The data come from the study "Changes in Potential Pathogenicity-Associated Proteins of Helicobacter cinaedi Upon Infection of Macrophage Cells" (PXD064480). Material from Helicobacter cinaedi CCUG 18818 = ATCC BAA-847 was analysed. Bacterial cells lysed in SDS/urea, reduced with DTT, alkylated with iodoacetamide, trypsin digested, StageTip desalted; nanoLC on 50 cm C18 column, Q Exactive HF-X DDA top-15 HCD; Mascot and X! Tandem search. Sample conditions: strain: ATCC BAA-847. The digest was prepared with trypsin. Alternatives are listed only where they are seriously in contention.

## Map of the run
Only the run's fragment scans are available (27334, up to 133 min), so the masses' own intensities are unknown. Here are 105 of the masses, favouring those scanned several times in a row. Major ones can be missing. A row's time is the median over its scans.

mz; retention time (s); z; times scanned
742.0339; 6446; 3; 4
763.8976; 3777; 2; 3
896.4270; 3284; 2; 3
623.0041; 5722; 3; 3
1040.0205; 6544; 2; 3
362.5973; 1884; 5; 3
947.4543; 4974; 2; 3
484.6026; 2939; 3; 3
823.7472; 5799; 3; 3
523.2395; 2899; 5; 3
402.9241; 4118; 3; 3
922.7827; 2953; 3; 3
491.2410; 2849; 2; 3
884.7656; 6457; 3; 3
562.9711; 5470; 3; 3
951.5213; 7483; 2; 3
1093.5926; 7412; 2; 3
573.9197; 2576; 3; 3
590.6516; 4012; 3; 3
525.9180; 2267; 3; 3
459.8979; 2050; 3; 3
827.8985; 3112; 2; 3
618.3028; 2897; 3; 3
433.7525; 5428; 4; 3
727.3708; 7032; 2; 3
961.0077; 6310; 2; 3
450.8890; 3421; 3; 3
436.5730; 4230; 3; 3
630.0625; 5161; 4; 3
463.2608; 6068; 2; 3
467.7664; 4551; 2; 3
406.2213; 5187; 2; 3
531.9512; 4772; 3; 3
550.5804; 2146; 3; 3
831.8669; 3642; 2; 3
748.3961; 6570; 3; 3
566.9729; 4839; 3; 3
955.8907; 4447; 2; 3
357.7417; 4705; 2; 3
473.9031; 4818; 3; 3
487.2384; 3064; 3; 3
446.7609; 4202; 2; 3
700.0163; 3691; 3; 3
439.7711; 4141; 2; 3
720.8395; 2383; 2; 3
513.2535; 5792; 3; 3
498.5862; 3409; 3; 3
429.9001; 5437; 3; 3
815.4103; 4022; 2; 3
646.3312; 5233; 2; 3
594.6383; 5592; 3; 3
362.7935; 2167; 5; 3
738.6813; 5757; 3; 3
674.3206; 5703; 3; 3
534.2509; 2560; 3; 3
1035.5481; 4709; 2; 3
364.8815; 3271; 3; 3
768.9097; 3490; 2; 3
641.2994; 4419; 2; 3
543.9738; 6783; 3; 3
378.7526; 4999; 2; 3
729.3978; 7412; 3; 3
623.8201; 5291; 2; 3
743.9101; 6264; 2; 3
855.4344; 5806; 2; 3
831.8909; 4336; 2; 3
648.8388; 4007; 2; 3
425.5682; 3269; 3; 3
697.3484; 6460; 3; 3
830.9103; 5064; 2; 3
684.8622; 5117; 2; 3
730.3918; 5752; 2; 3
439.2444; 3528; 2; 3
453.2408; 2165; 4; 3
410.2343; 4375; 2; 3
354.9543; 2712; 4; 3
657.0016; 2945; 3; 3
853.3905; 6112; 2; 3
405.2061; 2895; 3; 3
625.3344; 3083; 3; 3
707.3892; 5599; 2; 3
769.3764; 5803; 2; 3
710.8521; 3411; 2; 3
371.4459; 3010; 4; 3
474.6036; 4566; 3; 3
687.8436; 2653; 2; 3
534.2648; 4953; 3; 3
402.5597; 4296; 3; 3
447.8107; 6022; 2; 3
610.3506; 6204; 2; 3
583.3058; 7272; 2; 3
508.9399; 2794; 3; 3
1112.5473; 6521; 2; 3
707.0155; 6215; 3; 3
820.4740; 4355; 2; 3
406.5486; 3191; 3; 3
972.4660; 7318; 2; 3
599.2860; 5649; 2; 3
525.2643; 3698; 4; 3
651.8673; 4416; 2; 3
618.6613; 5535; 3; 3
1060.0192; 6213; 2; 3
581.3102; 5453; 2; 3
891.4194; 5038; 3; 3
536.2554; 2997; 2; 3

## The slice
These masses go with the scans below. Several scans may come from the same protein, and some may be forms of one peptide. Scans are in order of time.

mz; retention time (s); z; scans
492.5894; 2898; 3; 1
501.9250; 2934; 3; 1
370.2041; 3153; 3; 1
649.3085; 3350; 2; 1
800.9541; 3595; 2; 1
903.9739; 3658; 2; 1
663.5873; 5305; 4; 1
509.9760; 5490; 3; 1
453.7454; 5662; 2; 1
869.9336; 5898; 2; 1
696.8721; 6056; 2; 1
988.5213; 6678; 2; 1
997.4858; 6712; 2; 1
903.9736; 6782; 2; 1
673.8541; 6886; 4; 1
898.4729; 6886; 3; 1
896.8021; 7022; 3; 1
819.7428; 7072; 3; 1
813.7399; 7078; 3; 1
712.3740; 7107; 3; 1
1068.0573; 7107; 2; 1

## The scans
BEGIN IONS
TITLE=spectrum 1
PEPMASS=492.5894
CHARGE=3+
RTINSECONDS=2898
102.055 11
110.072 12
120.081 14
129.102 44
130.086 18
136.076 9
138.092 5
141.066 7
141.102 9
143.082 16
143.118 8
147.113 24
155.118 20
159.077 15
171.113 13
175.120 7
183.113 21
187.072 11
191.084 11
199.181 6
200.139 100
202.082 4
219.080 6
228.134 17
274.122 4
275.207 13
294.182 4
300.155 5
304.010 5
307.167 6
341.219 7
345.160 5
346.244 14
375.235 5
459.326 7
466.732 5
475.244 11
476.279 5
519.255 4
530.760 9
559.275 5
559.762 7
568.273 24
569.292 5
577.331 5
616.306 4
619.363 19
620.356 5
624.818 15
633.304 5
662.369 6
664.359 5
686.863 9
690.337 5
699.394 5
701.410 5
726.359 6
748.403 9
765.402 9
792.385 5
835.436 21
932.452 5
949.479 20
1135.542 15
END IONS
Ions assigned: 147.11 is y1 +K; 275.21 is y2 +K; 346.24 is y3 +A; 459.33 is y4 +I; 619.36 is y5 +C(+57.02); 748.40 is y6 +E; 835.44 is y7 +S; 949.48 is y8 +N; 475.24 is y8++; 1135.54 is y10 +GE; 568.27 is y10++; 624.82 is y11++ +L; 228.13 is b2 +NL; 341.22 is b3 +L; 129.10 is y1-H2O; 130.09 is y1-NH3; 932.45 is y8-NH3; 466.73 is y8-NH3++; 530.76 is y9-H2O++; 559.28 is y10-H2O++; 559.76 is y10-NH3++; 616.31 is y11-NH3++; 200.14 is a2; 143.12 is int. LG-CO; 159.08 is int. GE-CO; 171.11 is int. LG; 187.07 is int. GE; 202.08 is int. NS; 274.12 is int. C(+57.02)I; 300.16 is int. LGE; 345.16 is int. C(+57.02)IA; 102.06 is immonium E
Match: NLLGENSEC(+57.02)IAKK (firm)

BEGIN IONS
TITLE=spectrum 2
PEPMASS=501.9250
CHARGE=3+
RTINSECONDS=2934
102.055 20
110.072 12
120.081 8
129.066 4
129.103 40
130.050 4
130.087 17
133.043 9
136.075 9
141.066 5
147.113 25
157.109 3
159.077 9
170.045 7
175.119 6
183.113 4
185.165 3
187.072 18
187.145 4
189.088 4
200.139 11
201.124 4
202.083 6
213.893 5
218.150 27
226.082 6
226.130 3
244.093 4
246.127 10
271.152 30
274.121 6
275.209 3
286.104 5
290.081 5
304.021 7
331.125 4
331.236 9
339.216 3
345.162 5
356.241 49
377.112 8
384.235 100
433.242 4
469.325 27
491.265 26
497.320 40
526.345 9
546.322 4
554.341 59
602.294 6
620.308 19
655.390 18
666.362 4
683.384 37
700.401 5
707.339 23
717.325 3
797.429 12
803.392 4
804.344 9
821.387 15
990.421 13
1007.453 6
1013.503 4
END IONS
Ions assigned: 147.11 is y1 +K; 218.15 is y2 +A; 331.24 is y3 +I; 491.27 is y4 +C(+57.02); 620.31 is y5 +E; 707.34 is y6 +S; 821.39 is y7 +N; 1007.45 is y9 +GE; 271.15 is b2 +RN; 384.24 is b3 +L; 497.32 is b4 +L; 554.34 is b5 +G; 683.38 is b6 +E; 797.43 is b7 +N; 1013.50 is b9 +SE; 129.10 is y1-H2O; 130.09 is y1-NH3; 200.14 is y2-H2O; 201.12 is y2-NH3; 602.29 is y5-H2O; 990.42 is y9-NH3; 666.36 is b6-NH3; 356.24 is a3; 469.33 is a4; 526.35 is a5; 655.39 is a6; 159.08 is int. GE-CO; 187.07 is int. GE; 202.08 is int. NS; 226.08 is int. EN-H2O; 244.09 is int. EN; 246.13 is int. C(+57.02)I-CO; 274.12 is int. C(+57.02)I; 290.08 is int. EC(+57.02); 331.13 is int. ENS; 345.16 is int. C(+57.02)IA; 377.11 is int. SEC(+57.02); 102.06 is immonium E; 133.04 is immonium C(cam)
Match: RNLLGENSEC(+57.02)IAK (firm)

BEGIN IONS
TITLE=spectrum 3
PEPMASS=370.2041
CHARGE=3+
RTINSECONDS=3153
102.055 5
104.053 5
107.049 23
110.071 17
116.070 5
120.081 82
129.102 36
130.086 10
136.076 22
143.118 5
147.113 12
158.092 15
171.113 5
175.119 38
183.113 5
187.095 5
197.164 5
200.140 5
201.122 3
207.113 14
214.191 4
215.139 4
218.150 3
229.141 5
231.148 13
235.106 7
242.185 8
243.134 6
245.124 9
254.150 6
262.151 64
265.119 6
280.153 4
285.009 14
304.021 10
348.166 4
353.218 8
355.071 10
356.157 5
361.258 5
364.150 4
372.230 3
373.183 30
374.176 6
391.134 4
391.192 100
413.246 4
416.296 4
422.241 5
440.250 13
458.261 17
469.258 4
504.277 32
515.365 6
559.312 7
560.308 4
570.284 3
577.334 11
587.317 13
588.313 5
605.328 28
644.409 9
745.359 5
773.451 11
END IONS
Ions assigned: 175.12 is y1 +R; 262.15 is y2 +S; 391.19 is y3 +E; 504.28 is y4 +I; 242.19 is b2 +KL; 458.26 is b4 +ES; 605.33 is b5 +F; 158.09 is y1-NH3; 245.12 is y2-NH3; 373.18 is y3-H2O; 187.10 is y3-H2O++; 353.22 is b3-H2O; 440.25 is b4-H2O; 587.32 is b5-H2O; 214.19 is a2; 577.33 is a5; 207.11 is int. SF-CO; 215.14 is int. LE-CO; 235.11 is int. SF; 243.13 is int. LE; 364.15 is int. ESF; 102.06 is immonium E; 120.08 is immonium F
Match: KLESFIESR (firm)

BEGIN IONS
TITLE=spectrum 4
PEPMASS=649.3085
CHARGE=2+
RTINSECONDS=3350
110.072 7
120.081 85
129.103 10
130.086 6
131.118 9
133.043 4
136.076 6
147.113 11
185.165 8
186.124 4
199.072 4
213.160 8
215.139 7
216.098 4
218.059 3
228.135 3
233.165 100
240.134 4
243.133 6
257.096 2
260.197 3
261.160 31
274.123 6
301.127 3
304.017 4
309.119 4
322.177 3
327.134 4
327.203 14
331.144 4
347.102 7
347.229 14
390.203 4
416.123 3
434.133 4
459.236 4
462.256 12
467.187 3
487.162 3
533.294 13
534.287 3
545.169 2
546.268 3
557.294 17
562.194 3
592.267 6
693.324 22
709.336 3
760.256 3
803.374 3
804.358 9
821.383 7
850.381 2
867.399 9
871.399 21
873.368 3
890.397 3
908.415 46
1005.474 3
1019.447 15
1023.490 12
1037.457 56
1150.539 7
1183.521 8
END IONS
Ions assigned: 147.11 is y1 +K; 260.20 is y2 +I; 347.23 is y3 +S; 462.26 is y4 +D; 533.29 is y5 +A; 693.32 is y6 +C(+57.02); 821.38 is y7 +Q; 908.42 is y8 +S; 1037.46 is y9 +E; 1150.54 is y10 +L; 261.16 is b2 +FL; 390.20 is b3 +E; 129.10 is y1-H2O; 130.09 is y1-NH3; 803.37 is y7-H2O; 804.36 is y7-NH3; 890.40 is y8-H2O; 1019.45 is y9-H2O; 233.17 is a2; 215.14 is int. LE-CO; 216.10 is int. SQ; 243.13 is int. LE; 347.10 is int. C(+57.02)AD; 434.13 is int. C(+57.02)ADS; 120.08 is immonium F; 133.04 is immonium C(cam)
Match: FLESQC(+57.02)ADSIK (firm)

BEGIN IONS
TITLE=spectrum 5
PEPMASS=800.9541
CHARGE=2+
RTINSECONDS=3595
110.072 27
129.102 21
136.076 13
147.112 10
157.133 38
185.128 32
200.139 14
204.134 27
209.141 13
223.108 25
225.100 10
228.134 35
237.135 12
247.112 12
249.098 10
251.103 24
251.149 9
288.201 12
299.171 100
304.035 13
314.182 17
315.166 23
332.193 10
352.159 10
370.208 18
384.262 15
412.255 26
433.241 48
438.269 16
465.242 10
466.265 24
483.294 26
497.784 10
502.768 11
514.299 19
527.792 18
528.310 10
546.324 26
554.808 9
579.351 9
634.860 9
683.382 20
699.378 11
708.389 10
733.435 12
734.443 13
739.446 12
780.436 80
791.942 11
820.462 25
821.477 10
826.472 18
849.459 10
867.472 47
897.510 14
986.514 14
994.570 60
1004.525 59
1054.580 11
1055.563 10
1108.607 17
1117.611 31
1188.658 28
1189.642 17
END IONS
Ions assigned: 147.11 is y1 +K; 204.13 is y2 +G; 332.19 is y3 +Q; 433.24 is y4 +T; 546.32 is y5 +L; 683.38 is y6 +H; 780.44 is y7 +P; 867.47 is y8 +S; 1004.53 is y9 +H; 502.77 is y9++; 1117.61 is y10 +L; 1188.66 is y11 +A; 708.39 is y13++ +NL; 185.13 is b2 +AL; 299.17 is b3 +N; 412.26 is b4 +L; 483.29 is b5 +A; 733.44 is b7 +LH; 820.46 is b8 +S; 1054.58 is b10 +PH; 527.79 is b10++; 634.86 is b12++ +LT; 129.10 is y1-H2O; 314.18 is y3-H2O; 315.17 is y3-NH3; 528.31 is y5-H2O; 849.46 is y8-H2O; 986.51 is y9-H2O; 699.38 is y13-H2O++; 466.27 is b5-NH3; 579.35 is b6-NH3; 157.13 is a2; 384.26 is a4; 791.94 is precursor-NH3++; 200.14 is int. LN-CO; 225.10 is int. HS; 228.13 is int. LN; 251.15 is int. LH; 110.07 is immonium H; 734.44 is b7 isotope
Match: ALNLALHSPHLTQGK as its M+1 isotope (firm)

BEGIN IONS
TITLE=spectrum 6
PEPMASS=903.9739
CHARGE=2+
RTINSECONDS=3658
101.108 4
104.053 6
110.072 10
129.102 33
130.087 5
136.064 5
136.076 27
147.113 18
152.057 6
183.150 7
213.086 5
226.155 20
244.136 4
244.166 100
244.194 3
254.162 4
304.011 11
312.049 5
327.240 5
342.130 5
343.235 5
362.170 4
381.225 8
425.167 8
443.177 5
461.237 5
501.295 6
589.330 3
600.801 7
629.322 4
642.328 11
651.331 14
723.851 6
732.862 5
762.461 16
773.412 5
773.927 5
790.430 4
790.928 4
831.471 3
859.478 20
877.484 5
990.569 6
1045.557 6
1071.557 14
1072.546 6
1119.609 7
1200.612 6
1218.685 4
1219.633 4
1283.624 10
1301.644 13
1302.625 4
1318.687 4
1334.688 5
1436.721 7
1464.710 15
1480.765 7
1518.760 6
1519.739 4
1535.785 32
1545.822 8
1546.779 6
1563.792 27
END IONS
Ions assigned: 147.11 is y1 +K; 244.17 is y2 +P; 1119.61 is y10; 1318.69 is y12 +AQ; 1545.82 is y14 +LN; 773.41 is y14++; 1563.79 is b14; 129.10 is y1-H2O; 130.09 is y1-NH3; 226.16 is y2-H2O; 651.33 is y12-NH3++; 1546.78 is b14-NH3; 1535.79 is a14; 101.11 is immonium K; 136.08 is immonium Y
Match: NFLNAQLANIDVSYPK (good)

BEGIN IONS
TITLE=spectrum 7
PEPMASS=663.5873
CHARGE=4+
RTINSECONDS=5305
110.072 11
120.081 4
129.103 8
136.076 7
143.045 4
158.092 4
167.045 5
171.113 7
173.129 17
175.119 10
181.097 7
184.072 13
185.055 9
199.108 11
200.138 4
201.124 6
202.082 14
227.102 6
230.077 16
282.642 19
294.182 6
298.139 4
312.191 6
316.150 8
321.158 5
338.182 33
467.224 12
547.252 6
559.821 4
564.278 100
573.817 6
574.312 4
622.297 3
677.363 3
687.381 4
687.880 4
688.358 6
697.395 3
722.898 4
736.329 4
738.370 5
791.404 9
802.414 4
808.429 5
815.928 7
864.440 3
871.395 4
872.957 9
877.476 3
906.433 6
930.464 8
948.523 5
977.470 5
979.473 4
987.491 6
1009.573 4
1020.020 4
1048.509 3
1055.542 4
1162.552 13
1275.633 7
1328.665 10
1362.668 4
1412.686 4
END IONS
Ions assigned: none
Match: no confident match

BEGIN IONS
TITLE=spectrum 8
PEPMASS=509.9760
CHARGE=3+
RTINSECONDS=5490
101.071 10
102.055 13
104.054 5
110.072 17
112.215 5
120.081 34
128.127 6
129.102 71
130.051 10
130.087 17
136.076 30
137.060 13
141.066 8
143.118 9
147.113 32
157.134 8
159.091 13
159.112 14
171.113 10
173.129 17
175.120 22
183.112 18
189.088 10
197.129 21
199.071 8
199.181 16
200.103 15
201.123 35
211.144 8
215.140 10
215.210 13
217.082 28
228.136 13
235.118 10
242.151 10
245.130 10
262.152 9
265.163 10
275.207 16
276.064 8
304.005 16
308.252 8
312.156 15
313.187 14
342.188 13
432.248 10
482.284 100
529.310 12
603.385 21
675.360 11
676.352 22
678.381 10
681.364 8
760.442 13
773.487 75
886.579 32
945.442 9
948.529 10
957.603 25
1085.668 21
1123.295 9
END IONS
Ions assigned: 147.11 is y1 +K; 275.21 is y2 +K; 603.39 is y5 +SQL; 773.49 is y7 +GL; 886.58 is y8 +L; 957.60 is y9 +A; 1085.67 is y11 +GA; 201.12 is b2 +LS; 129.10 is y1-H2O; 130.09 is y1-NH3; 183.11 is b2-H2O; 312.16 is b3-H2O; 173.13 is a2; 200.10 is int. GAA; 242.15 is int. LGA; 313.19 is int. LGAA; 101.07 is immonium Q; 102.06 is immonium E
Match: LSELGAALGLSQLKK (firm)

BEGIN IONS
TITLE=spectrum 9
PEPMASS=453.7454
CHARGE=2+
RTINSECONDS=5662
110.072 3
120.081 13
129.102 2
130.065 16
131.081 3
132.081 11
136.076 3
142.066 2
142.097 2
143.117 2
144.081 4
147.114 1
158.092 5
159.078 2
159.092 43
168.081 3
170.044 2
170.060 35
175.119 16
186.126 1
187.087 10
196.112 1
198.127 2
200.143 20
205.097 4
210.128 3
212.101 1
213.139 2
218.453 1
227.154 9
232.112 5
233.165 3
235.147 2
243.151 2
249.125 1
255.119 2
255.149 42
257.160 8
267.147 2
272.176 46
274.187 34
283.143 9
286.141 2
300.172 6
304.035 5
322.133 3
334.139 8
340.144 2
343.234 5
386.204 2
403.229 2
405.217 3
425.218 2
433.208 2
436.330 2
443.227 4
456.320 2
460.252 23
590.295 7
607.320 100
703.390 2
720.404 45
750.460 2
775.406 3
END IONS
Ions assigned: 175.12 is y1 +R; 274.19 is y2 +V; 403.23 is y3 +E; 460.25 is y4 +G; 607.32 is y5 +F; 720.40 is y6 +L; 300.17 is b2 +WL; 158.09 is y1-NH3; 257.16 is y2-NH3; 386.20 is y3-NH3; 443.23 is y4-NH3; 590.30 is y5-NH3; 272.18 is a2; 205.10 is int. FG; 286.14 is int. GEV; 334.14 is int. FGE; 433.21 is int. FGEV; 120.08 is immonium F; 159.09 is immonium W
Match: WLFGEVR (firm)

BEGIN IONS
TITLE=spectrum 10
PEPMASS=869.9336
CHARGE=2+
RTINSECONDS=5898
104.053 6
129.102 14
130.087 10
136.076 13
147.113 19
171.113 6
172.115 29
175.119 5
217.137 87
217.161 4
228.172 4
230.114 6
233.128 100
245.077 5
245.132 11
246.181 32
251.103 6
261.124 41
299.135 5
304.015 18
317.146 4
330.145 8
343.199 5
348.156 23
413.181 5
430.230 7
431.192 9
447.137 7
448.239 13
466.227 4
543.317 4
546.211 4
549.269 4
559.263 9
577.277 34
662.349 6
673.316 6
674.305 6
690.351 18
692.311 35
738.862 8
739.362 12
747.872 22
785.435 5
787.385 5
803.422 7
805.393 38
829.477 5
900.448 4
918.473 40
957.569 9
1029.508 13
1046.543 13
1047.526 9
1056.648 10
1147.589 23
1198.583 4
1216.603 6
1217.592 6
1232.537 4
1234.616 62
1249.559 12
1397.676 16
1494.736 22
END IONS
Ions assigned: 147.11 is y1 +K; 246.18 is y2 +V; 448.24 is y4 +SD; 577.28 is y5 +E; 692.31 is y6 +D; 805.39 is y7 +I; 918.47 is y8 +L; 1046.54 is y9 +Q; 1147.59 is y10 +T; 1234.62 is y11 +S; 1397.68 is y12 +Y; 1494.74 is y13 +P; 747.87 is y13++; 245.13 is b2 +MI; 129.10 is y1-H2O; 130.09 is y1-NH3; 228.17 is y2-H2O; 343.20 is y3-H2O; 430.23 is y4-H2O; 674.31 is y6-H2O; 787.39 is y7-H2O; 1029.51 is y9-NH3; 1216.60 is y11-H2O; 1217.59 is y11-NH3; 738.86 is y13-H2O++; 739.36 is y13-NH3++; 217.14 is a2; 230.11 is int. TQ; 233.13 is int. PY-CO; 245.08 is int. DE; 251.10 is int. YS; 261.12 is int. PY; 299.14 is int. STQ-H2O; 317.15 is int. STQ; 330.15 is int. PYS-H2O; 348.16 is int. PYS; 447.14 is int. DESD; 104.05 is immonium M; 136.08 is immonium Y
Match: MIPYSTQLIDESDVK (firm)

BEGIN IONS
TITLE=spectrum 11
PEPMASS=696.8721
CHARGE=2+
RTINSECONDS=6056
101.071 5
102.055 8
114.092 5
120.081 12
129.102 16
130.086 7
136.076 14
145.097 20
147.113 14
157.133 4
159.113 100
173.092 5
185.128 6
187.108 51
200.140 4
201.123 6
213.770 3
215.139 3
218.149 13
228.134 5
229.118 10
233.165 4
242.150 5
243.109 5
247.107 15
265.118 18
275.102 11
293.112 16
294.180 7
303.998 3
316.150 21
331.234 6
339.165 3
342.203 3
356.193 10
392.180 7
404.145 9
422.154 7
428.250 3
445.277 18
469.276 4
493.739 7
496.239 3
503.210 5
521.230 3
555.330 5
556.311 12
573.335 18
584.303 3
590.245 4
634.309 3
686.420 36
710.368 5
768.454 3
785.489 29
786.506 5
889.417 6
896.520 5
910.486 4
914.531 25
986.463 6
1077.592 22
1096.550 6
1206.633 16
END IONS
Ions assigned: 147.11 is y1 +K; 218.15 is y2 +A; 331.23 is y3 +L; 445.28 is y4 +N; 573.34 is y5 +Q; 686.42 is y6 +L; 785.49 is y7 +V; 914.53 is y8 +E; 1077.59 is y9 +Y; 1206.63 is y10 +E; 187.11 is b2 +SV; 316.15 is b3 +E; 129.10 is y1-H2O; 130.09 is y1-NH3; 200.14 is y2-H2O; 201.12 is y2-NH3; 428.25 is y4-NH3; 556.31 is y5-NH3; 768.45 is y7-NH3; 896.52 is y8-H2O; 590.25 is b5-H2O; 159.11 is a2; 157.13 is int. LA-CO; 185.13 is int. LA; 228.13 is int. NL; 229.12 is int. VE; 242.15 is int. LQ; 243.11 is int. QN; 265.12 is int. EY-CO; 275.10 is int. EY-H2O; 293.11 is int. EY; 342.20 is int. EVL; 356.19 is int. LQN; 392.18 is int. VEY; 404.15 is int. EYE-H2O; 422.15 is int. EYE; 469.28 is int. LQNL; 101.07 is immonium Q; 102.06 is immonium E; 136.08 is immonium Y
Match: SVEYEVLQNLAK (firm)

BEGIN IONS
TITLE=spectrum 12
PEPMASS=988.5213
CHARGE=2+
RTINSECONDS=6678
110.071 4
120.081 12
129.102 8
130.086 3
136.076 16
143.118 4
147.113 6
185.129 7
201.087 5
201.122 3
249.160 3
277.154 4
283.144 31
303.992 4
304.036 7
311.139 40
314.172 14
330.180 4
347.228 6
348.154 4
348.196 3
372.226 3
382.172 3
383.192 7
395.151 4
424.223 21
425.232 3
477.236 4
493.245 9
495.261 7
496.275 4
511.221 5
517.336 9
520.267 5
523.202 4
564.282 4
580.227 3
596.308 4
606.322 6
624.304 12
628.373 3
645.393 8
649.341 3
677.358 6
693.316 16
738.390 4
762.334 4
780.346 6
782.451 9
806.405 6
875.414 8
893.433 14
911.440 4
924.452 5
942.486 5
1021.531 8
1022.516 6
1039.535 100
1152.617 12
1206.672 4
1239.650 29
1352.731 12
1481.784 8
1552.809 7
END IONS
Ions assigned: 147.11 is y1 +K; 347.23 is y3 +SL; 517.34 is y5 +GL; 645.39 is y6 +Q; 782.45 is y7 +H; 942.49 is y8 +C(+57.02); 1039.54 is y9 +P; 520.27 is y9++; 1152.62 is y10 +I; 1239.65 is y11 +S; 1352.73 is y12 +I; 1481.78 is y13 +E; 1552.81 is y14 +A; 311.14 is b2 +FY; 424.22 is b3 +L; 495.26 is b4 +A; 624.30 is b5 +E; 129.10 is y1-H2O; 130.09 is y1-NH3; 628.37 is y6-NH3; 1021.53 is y9-H2O; 1022.52 is y9-NH3; 806.41 is b7-H2O; 283.14 is a2; 596.31 is a5; 185.13 is int. LA; 201.09 is int. AE; 201.12 is int. IS; 249.16 is int. YL-CO; 277.15 is int. YL; 314.17 is int. LAE; 395.15 is int. PC(+57.02)H; 477.24 is int. YLAE; 580.23 is int. PC(+57.02)HQG; 693.32 is int. PC(+57.02)HQGL; 110.07 is immonium H; 120.08 is immonium F; 136.08 is immonium Y
Match: FYLAEISIPC(+57.02)HQGLSLK (firm)

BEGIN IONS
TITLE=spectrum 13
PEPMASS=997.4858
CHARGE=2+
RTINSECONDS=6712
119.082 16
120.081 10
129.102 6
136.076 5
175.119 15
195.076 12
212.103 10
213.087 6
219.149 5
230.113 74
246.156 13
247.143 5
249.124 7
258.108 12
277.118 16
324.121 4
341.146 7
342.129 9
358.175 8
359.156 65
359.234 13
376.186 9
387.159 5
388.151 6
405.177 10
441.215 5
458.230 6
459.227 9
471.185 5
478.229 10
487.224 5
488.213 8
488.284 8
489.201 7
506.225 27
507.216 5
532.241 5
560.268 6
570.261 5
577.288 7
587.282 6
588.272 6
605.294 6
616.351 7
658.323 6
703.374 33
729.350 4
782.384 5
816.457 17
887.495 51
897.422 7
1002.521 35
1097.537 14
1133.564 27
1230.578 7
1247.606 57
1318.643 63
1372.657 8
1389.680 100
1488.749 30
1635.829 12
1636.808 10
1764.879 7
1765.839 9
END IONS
Ions assigned: 175.12 is y1 +R; 246.16 is y2 +A; 488.28 is y4 +EI; 703.37 is y6 +SQ; 816.46 is y7 +L; 887.50 is y8 +A; 1002.52 is y9 +D; 1133.56 is y10 +M; 1247.61 is y11 +N; 1318.64 is y12 +A; 1389.68 is y13 +A; 1488.75 is y14 +V; 1635.83 is y15 +F; 230.11 is b2 +TQ; 359.16 is b3 +E; 506.23 is b4 +F; 605.29 is b5 +V; 1230.58 is y11-NH3; 1372.66 is y13-NH3; 212.10 is b2-H2O; 213.09 is b2-NH3; 341.15 is b3-H2O; 342.13 is b3-NH3; 488.21 is b4-H2O; 489.20 is b4-NH3; 587.28 is b5-H2O; 588.27 is b5-NH3; 658.32 is b6-H2O; 478.23 is a4; 219.15 is int. FV-CO; 247.14 is int. FV; 249.12 is int. EF-CO; 258.11 is int. QE; 277.12 is int. EF; 358.18 is int. EFV-H2O; 376.19 is int. EFV; 405.18 is int. QEF; 120.08 is immonium F
Match: TQEFVAANMDALSQEIAR (firm)

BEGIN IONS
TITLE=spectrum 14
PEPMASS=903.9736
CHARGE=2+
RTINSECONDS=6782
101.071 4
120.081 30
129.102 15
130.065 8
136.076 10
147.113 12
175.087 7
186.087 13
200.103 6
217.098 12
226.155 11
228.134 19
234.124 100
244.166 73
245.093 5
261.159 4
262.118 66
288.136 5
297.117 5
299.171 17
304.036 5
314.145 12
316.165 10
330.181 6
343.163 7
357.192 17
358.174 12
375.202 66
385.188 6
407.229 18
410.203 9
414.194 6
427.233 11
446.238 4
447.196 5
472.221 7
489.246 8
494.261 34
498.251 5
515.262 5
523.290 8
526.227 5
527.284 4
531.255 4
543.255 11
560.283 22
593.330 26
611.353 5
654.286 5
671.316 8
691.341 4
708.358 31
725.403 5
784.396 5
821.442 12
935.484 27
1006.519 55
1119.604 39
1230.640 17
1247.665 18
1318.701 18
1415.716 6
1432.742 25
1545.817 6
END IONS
Same precursor as scan 6, but 52 min later. The peaks in common include that scan's y1, y2, y10, y12 and y14.
Ions assigned: 147.11 is y1 +K; 244.17 is y2 +P; 407.23 is y3 +Y; 494.26 is y4 +S; 593.33 is y5 +V; 708.36 is y6 +D; 821.44 is y7 +I; 935.48 is y8 +N; 1006.52 is y9 +A; 1119.60 is y10 +L; 1247.67 is y11 +Q; 1318.70 is y12 +A; 1432.74 is y13 +N; 1545.82 is y14 +L; 262.12 is b2 +NF; 375.20 is b3 +L; 489.25 is b4 +N; 560.28 is b5 +A; 129.10 is y1-H2O; 226.16 is y2-H2O; 1230.64 is y11-NH3; 1415.72 is y13-NH3; 245.09 is b2-NH3; 357.19 is b3-H2O; 358.17 is b3-NH3; 472.22 is b4-NH3; 543.26 is b5-NH3; 671.32 is b6-NH3; 784.40 is b7-NH3; 234.12 is a2; 186.09 is int. NA; 200.10 is int. AQ; 228.13 is int. LN; 261.16 is int. FL; 299.17 is int. LNA; 314.15 is int. NAQ; 343.16 is int. NID; 427.23 is int. LNAQ; 446.24 is int. FLNA; 101.07 is immonium Q; 120.08 is immonium F; 136.08 is immonium Y
Match: NFLNAQLANIDVSYPK (firm)

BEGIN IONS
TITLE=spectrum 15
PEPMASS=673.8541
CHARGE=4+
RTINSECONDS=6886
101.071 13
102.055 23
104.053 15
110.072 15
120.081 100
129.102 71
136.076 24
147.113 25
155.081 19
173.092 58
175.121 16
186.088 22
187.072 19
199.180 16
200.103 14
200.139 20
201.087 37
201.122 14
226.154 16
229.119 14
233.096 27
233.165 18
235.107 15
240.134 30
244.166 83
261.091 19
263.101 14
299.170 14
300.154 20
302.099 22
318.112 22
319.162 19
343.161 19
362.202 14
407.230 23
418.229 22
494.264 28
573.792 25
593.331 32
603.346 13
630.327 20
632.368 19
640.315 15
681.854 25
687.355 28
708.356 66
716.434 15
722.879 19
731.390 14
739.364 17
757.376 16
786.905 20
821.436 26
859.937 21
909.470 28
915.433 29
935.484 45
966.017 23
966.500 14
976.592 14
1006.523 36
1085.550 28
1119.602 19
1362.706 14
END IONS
Ions assigned: 147.11 is y1 +K; 244.17 is y2 +P; 407.23 is y3 +Y; 494.26 is y4 +S; 593.33 is y5 +V; 708.36 is y6 +D; 821.44 is y7 +I; 935.48 is y8 +N; 1006.52 is y9 +A; 1119.60 is y10 +L; 757.38 is b7; 573.79 is b10++ +KNF; 630.33 is b11++ +L; 687.36 is b12++ +N; 722.88 is b13++ +A; 786.91 is b14++ +Q; 129.10 is y1-H2O; 226.15 is y2-H2O; 240.13 is b2-H2O; 739.36 is b7-H2O; 102.06 is a1; 173.09 is int. EA-CO; 186.09 is int. NA; 187.07 is int. GE; 200.10 is int. AQ; 201.09 is int. EA; 201.12 is int. ID-CO; 229.12 is int. ID; 299.17 is int. LNA; 343.16 is int. NID; 101.07 is immonium Q; 120.08 is immonium F; 136.08 is immonium Y
Match: EKGEEALKNFLNAQLANIDVSYPK as its M+1 isotope (firm)

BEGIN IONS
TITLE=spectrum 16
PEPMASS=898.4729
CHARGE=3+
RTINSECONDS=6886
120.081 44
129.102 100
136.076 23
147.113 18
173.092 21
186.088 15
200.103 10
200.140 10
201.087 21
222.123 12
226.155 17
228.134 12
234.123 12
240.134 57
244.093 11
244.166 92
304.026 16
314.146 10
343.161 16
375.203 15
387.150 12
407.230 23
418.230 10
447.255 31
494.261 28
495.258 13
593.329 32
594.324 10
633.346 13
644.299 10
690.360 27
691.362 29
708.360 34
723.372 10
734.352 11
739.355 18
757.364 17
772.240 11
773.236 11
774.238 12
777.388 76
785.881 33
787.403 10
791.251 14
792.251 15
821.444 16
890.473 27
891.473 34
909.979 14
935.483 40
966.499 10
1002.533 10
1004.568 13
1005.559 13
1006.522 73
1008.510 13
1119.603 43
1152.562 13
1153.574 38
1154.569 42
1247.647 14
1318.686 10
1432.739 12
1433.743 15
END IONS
Ions assigned: 147.11 is y1 +K; 244.17 is y2 +P; 407.23 is y3 +Y; 494.26 is y4 +S; 593.33 is y5 +V; 708.36 is y6 +D; 821.44 is y7 +I; 935.48 is y8 +N; 1006.52 is y9 +A; 1119.60 is y10 +L; 1247.65 is y11 +Q; 1318.69 is y12 +A; 1432.74 is y13 +N; 644.30 is b6; 757.36 is b7 +L; 129.10 is y1-H2O; 226.16 is y2-H2O; 495.26 is y9-NH3++; 240.13 is b2-H2O; 739.36 is b7-H2O; 173.09 is int. EA-CO; 186.09 is int. NA; 200.10 is int. AQ; 200.14 is int. LN-CO; 201.09 is int. EA; 228.13 is int. LN; 314.15 is int. NAQ; 343.16 is int. NID; 375.20 is int. NFL; 387.15 is int. GEEA; 120.08 is immonium F; 136.08 is immonium Y; 1433.74 is y13 isotope
Match: EKGEEALKNFLNAQLANIDVSYPK as its M+2 isotope (tentative) or EKGEEALKN(+0.98)FLNAQLANIDVSYPK as its M+1 isotope (speculative) or EKGEEALKNFLN(+0.98)AQLANIDVSYPK as its M+1 isotope (speculative)
Deamidation and a 13C precursor both add about 1 Da.

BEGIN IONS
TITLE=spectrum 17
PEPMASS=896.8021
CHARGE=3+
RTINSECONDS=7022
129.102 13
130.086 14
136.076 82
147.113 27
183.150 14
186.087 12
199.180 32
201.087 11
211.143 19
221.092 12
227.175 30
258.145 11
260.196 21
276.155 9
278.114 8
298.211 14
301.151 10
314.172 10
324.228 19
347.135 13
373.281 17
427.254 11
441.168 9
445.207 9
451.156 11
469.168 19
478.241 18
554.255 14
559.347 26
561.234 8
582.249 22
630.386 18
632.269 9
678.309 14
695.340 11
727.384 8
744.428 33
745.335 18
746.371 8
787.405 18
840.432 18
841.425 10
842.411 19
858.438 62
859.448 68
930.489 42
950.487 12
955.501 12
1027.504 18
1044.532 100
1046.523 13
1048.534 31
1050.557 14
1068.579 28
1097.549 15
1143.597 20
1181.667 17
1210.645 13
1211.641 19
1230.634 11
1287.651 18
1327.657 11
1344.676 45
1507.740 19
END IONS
Ions assigned: 147.11 is y1 +K; 260.20 is y2 +L; 373.28 is y3 +I; 559.35 is y5 +GE; 630.39 is y6 +A; 744.43 is y7 +N; 859.45 is y8 +D; 930.49 is y9 +A; 1044.53 is y10 +N; 1143.60 is y11 +V; 1230.63 is y12 +S; 1287.65 is y13 +G; 1344.68 is y14 +G; 1507.74 is y15 +Y; 227.18 is b2 +IL; 298.21 is b3 +A; 427.25 is b4 +E; 787.41 is b7 +MTQ; 858.44 is b8 +A; 955.50 is b9 +P; 1068.58 is b10 +L; 1181.67 is b11 +L; 129.10 is y1-H2O; 130.09 is y1-NH3; 1027.50 is y10-NH3; 1327.66 is y14-NH3; 840.43 is b8-H2O; 841.43 is b8-NH3; 1050.56 is b10-H2O; 199.18 is a2; 183.15 is int. PL-CO; 186.09 is int. NA; 201.09 is int. AE; 211.14 is int. PL; 221.09 is int. YG; 278.11 is int. YGG; 301.15 is int. TQA; 314.17 is int. LAE; 324.23 is int. PLL; 136.08 is immonium Y
Match: ILAEMTQAPLLYGGSVNADNAGEILK (firm)

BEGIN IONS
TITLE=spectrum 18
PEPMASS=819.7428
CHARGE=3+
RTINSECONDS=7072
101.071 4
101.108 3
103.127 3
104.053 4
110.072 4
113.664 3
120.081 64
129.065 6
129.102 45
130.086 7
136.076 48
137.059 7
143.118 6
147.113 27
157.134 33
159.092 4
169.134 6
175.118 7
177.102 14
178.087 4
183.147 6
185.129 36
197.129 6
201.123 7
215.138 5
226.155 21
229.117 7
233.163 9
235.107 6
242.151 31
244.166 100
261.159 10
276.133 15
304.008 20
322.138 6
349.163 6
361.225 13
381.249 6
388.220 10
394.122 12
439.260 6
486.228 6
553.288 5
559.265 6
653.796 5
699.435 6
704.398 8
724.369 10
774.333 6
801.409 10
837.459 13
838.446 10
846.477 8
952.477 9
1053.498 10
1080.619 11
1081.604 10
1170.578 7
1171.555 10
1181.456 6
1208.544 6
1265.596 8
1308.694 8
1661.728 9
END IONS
Ions assigned: 147.11 is y1 +K; 244.17 is y2 +P; 699.44 is y7; 1080.62 is y10 +PHF; 1308.69 is y12 +NN; 837.46 is y15++ +FFA; 952.48 is y17++ +DD; 1171.56 is y21++; 185.13 is b2 +IA; 242.15 is b3 +G; 129.10 is y1-H2O; 130.09 is y1-NH3; 226.16 is y2-H2O; 157.13 is a2; 101.07 is int. AG-CO; 129.07 is int. AG; 197.13 is int. TI-H2O; 215.14 is int. TI; 276.13 is int. AGF; 349.16 is int. NPH; 394.12 is int. YDD; 101.11 is immonium K; 110.07 is immonium H; 120.08 is immonium F; 136.08 is immonium Y
Match: IAGFYDDFFANNPHFGTIAIPK as its M+2 isotope (good)

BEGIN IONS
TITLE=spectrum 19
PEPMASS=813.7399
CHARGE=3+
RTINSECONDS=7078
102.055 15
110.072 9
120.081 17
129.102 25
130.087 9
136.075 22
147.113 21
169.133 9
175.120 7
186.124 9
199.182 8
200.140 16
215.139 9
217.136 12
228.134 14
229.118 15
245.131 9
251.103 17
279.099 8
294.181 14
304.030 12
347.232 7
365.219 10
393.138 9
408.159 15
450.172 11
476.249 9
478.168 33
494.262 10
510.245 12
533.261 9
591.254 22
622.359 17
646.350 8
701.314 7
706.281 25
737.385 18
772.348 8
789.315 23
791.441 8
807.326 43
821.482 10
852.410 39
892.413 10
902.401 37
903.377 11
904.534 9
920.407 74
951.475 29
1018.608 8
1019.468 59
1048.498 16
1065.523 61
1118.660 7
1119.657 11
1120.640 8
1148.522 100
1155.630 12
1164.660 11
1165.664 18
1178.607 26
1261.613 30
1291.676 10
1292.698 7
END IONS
Ions assigned: 147.11 is y1 +K; 294.18 is y2 +F; 365.22 is y3 +A; 494.26 is y4 +E; 622.36 is y5 +K; 737.39 is y6 +D; 852.41 is y7 +D; 951.48 is y8 +V; 476.25 is y8++; 1065.52 is y9 +N; 533.26 is y9++; 1178.61 is y10 +L; 1291.68 is y11 +L; 646.35 is y11++; 478.17 is b5; 591.25 is b6 +L; 706.28 is b7 +D; 807.33 is b8 +T; 920.41 is b9 +L; 1019.47 is b10 +V; 510.25 is b10++; 1148.52 is b11 +E; 1261.61 is b12 +L; 129.10 is y1-H2O; 130.09 is y1-NH3; 1048.50 is y9-NH3; 789.32 is b8-H2O; 902.40 is b9-H2O; 903.38 is b9-NH3; 450.17 is a5; 892.41 is a9; 200.14 is int. LN-CO; 215.14 is int. TL; 228.13 is int. LN; 229.12 is int. LD; 102.06 is immonium E; 110.07 is immonium H; 120.08 is immonium F
Match: GN(-17.03)GEHLDTLVELLNVDDKEAFK (fair)

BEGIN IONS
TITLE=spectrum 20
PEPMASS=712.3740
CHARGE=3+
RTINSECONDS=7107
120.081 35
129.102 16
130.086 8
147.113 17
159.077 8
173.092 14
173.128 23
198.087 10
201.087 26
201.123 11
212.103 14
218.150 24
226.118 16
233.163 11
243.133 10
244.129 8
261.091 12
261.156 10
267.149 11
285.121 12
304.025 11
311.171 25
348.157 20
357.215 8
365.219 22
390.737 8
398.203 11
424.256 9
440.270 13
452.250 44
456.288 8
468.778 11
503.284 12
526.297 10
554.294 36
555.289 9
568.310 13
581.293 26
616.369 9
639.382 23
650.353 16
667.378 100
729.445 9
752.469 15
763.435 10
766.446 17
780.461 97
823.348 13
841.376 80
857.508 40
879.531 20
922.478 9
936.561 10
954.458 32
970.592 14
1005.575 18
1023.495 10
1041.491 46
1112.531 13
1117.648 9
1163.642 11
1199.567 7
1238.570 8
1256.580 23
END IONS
Ions assigned: 147.11 is y1 +K; 218.15 is y2 +A; 365.22 is y3 +F; 452.25 is y4 +S; 581.29 is y5 +E; 841.38 is y7 +EM; 954.46 is y8 +L; 1041.49 is y9 +S; 1112.53 is y10 +A; 1199.57 is y11 +S; 1256.58 is y12 +G; 424.26 is b4; 568.31 is b6 +SG; 667.38 is b7 +V; 780.46 is b8 +L; 879.53 is b9 +V; 129.10 is y1-H2O; 130.09 is y1-NH3; 201.12 is y2-NH3; 348.16 is y6-NH3++; 1238.57 is y12-H2O; 650.35 is b7-NH3; 763.44 is b8-NH3; 1005.58 is b11-H2O; 1163.64 is b13-H2O; 639.38 is a7; 752.47 is a8; 159.08 is int. SA; 212.10 is int. PN; 226.12 is int. VSG-H2O; 243.13 is int. LE; 244.13 is int. VSG; 261.09 is int. EM; 311.17 is int. PNV; 357.22 is int. SGVL; 398.20 is int. PNVS; 554.29 is int. PNVSGV; 120.08 is immonium F
Match: IPNVSGVLVGSASLEMESFAK (firm)

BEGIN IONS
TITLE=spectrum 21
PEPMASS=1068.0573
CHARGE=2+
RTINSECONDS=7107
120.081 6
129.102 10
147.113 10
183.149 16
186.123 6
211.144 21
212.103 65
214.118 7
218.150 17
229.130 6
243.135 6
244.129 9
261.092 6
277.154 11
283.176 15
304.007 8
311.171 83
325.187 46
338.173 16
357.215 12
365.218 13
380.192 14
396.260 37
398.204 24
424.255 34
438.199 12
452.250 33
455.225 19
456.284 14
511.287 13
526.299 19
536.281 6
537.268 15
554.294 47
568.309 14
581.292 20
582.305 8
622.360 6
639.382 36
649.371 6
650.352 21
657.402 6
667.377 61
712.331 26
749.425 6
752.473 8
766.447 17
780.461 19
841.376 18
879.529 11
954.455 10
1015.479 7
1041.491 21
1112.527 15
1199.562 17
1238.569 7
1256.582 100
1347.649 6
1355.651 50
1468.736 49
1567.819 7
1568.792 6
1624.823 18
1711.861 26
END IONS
Same neutral mass as scan 20, in a different charge state and at about the same time. The peaks in common include scan 20's y4, y5, y7, y8, y9, y10, y11 and y12.
Ions assigned: 147.11 is y1 +K; 218.15 is y2 +A; 365.22 is y3 +F; 452.25 is y4 +S; 581.29 is y5 +E; 712.33 is y6 +M; 841.38 is y7 +E; 954.46 is y8 +L; 1041.49 is y9 +S; 1112.53 is y10 +A; 1199.56 is y11 +S; 1256.58 is y12 +G; 1355.65 is y13 +V; 1468.74 is y14 +L; 1624.82 is y16 +GV; 1711.86 is y17 +S; 211.14 is b2 +IP; 325.19 is b3 +N; 424.26 is b4 +V; 511.29 is b5 +S; 568.31 is b6 +G; 667.38 is b7 +V; 780.46 is b8 +L; 879.53 is b9 +V; 129.10 is y1-H2O; 1238.57 is y12-H2O; 649.37 is b7-H2O; 650.35 is b7-NH3; 183.15 is a2; 396.26 is a4; 639.38 is a7; 186.12 is int. NV-CO; 212.10 is int. PN; 214.12 is int. NV; 243.14 is int. LE; 244.13 is int. VSG; 261.09 is int. EM; 311.17 is int. PNV; 357.22 is int. SGVL; 398.20 is int. PNVS; 455.23 is int. PNVSG; 554.29 is int. PNVSGV; 120.08 is immonium F
Match: IPNVSGVLVGSASLEMESFAK (firm)

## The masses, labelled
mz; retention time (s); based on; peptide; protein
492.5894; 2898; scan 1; NLLGENSEC(+57.02)IAKK; tpiA
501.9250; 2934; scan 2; RNLLGENSEC(+57.02)IAK; tpiA
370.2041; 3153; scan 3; KLESFIESR; pseC
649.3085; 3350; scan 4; FLESQC(+57.02)ADSIK; tpiA
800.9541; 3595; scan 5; ALNLALHSPHLTQGK as its M+1 isotope; pseC
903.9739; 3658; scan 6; NFLNAQLANIDVSYPK; tpiA
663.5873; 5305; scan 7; no label; -
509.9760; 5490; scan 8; LSELGAALGLSQLKK; pseC
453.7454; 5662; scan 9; WLFGEVR; pseC
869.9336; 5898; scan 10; MIPYSTQLIDESDVK; pseC
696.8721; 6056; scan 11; SVEYEVLQNLAK; pseC
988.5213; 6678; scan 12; FYLAEISIPC(+57.02)HQGLSLK; pseC
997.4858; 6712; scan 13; TQEFVAANMDALSQEIAR; DUF3015 domain-containing protein (A0AAI8MM21)
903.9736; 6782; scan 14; NFLNAQLANIDVSYPK; tpiA
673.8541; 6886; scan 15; EKGEEALKNFLNAQLANIDVSYPK as its M+1 isotope; tpiA
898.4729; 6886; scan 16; EKGEEALKNFLNAQLANIDVSYPK as its M+2 isotope (uncertain); tpiA
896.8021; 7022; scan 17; ILAEMTQAPLLYGGSVNADNAGEILK; tpiA
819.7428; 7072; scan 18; IAGFYDDFFANNPHFGTIAIPK as its M+2 isotope; pseC
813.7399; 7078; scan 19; GN(-17.03)GEHLDTLVELLNVDDKEAFK (uncertain); DUF3015 domain-containing protein (A0AAI8MM21), if the peptide is right
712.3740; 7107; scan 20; IPNVSGVLVGSASLEMESFAK; tpiA
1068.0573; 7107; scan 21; IPNVSGVLVGSASLEMESFAK; tpiA

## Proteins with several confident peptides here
- Scans 1, 2, 4, 6, 14, 15, 16, 17, 20 and 21: 7 peptides of Triosephosphate isomerase (tpiA, A0AAI8QI33). These scans cover residues 28-38, 101-114, 137-160 and 188-234 of its 240 residues.
- Scans 3, 5, 8, 9, 10, 11, 12 and 18: 8 peptides of UDP-4-amino-4,6-dideoxy-N-acetyl-beta-L-altrosamine transaminase (pseC, A0AAI8MNW5). These scans cover residues 1-30, 154-165, 251-273, 276-297, 347-353 and 360-376 of its 393 residues.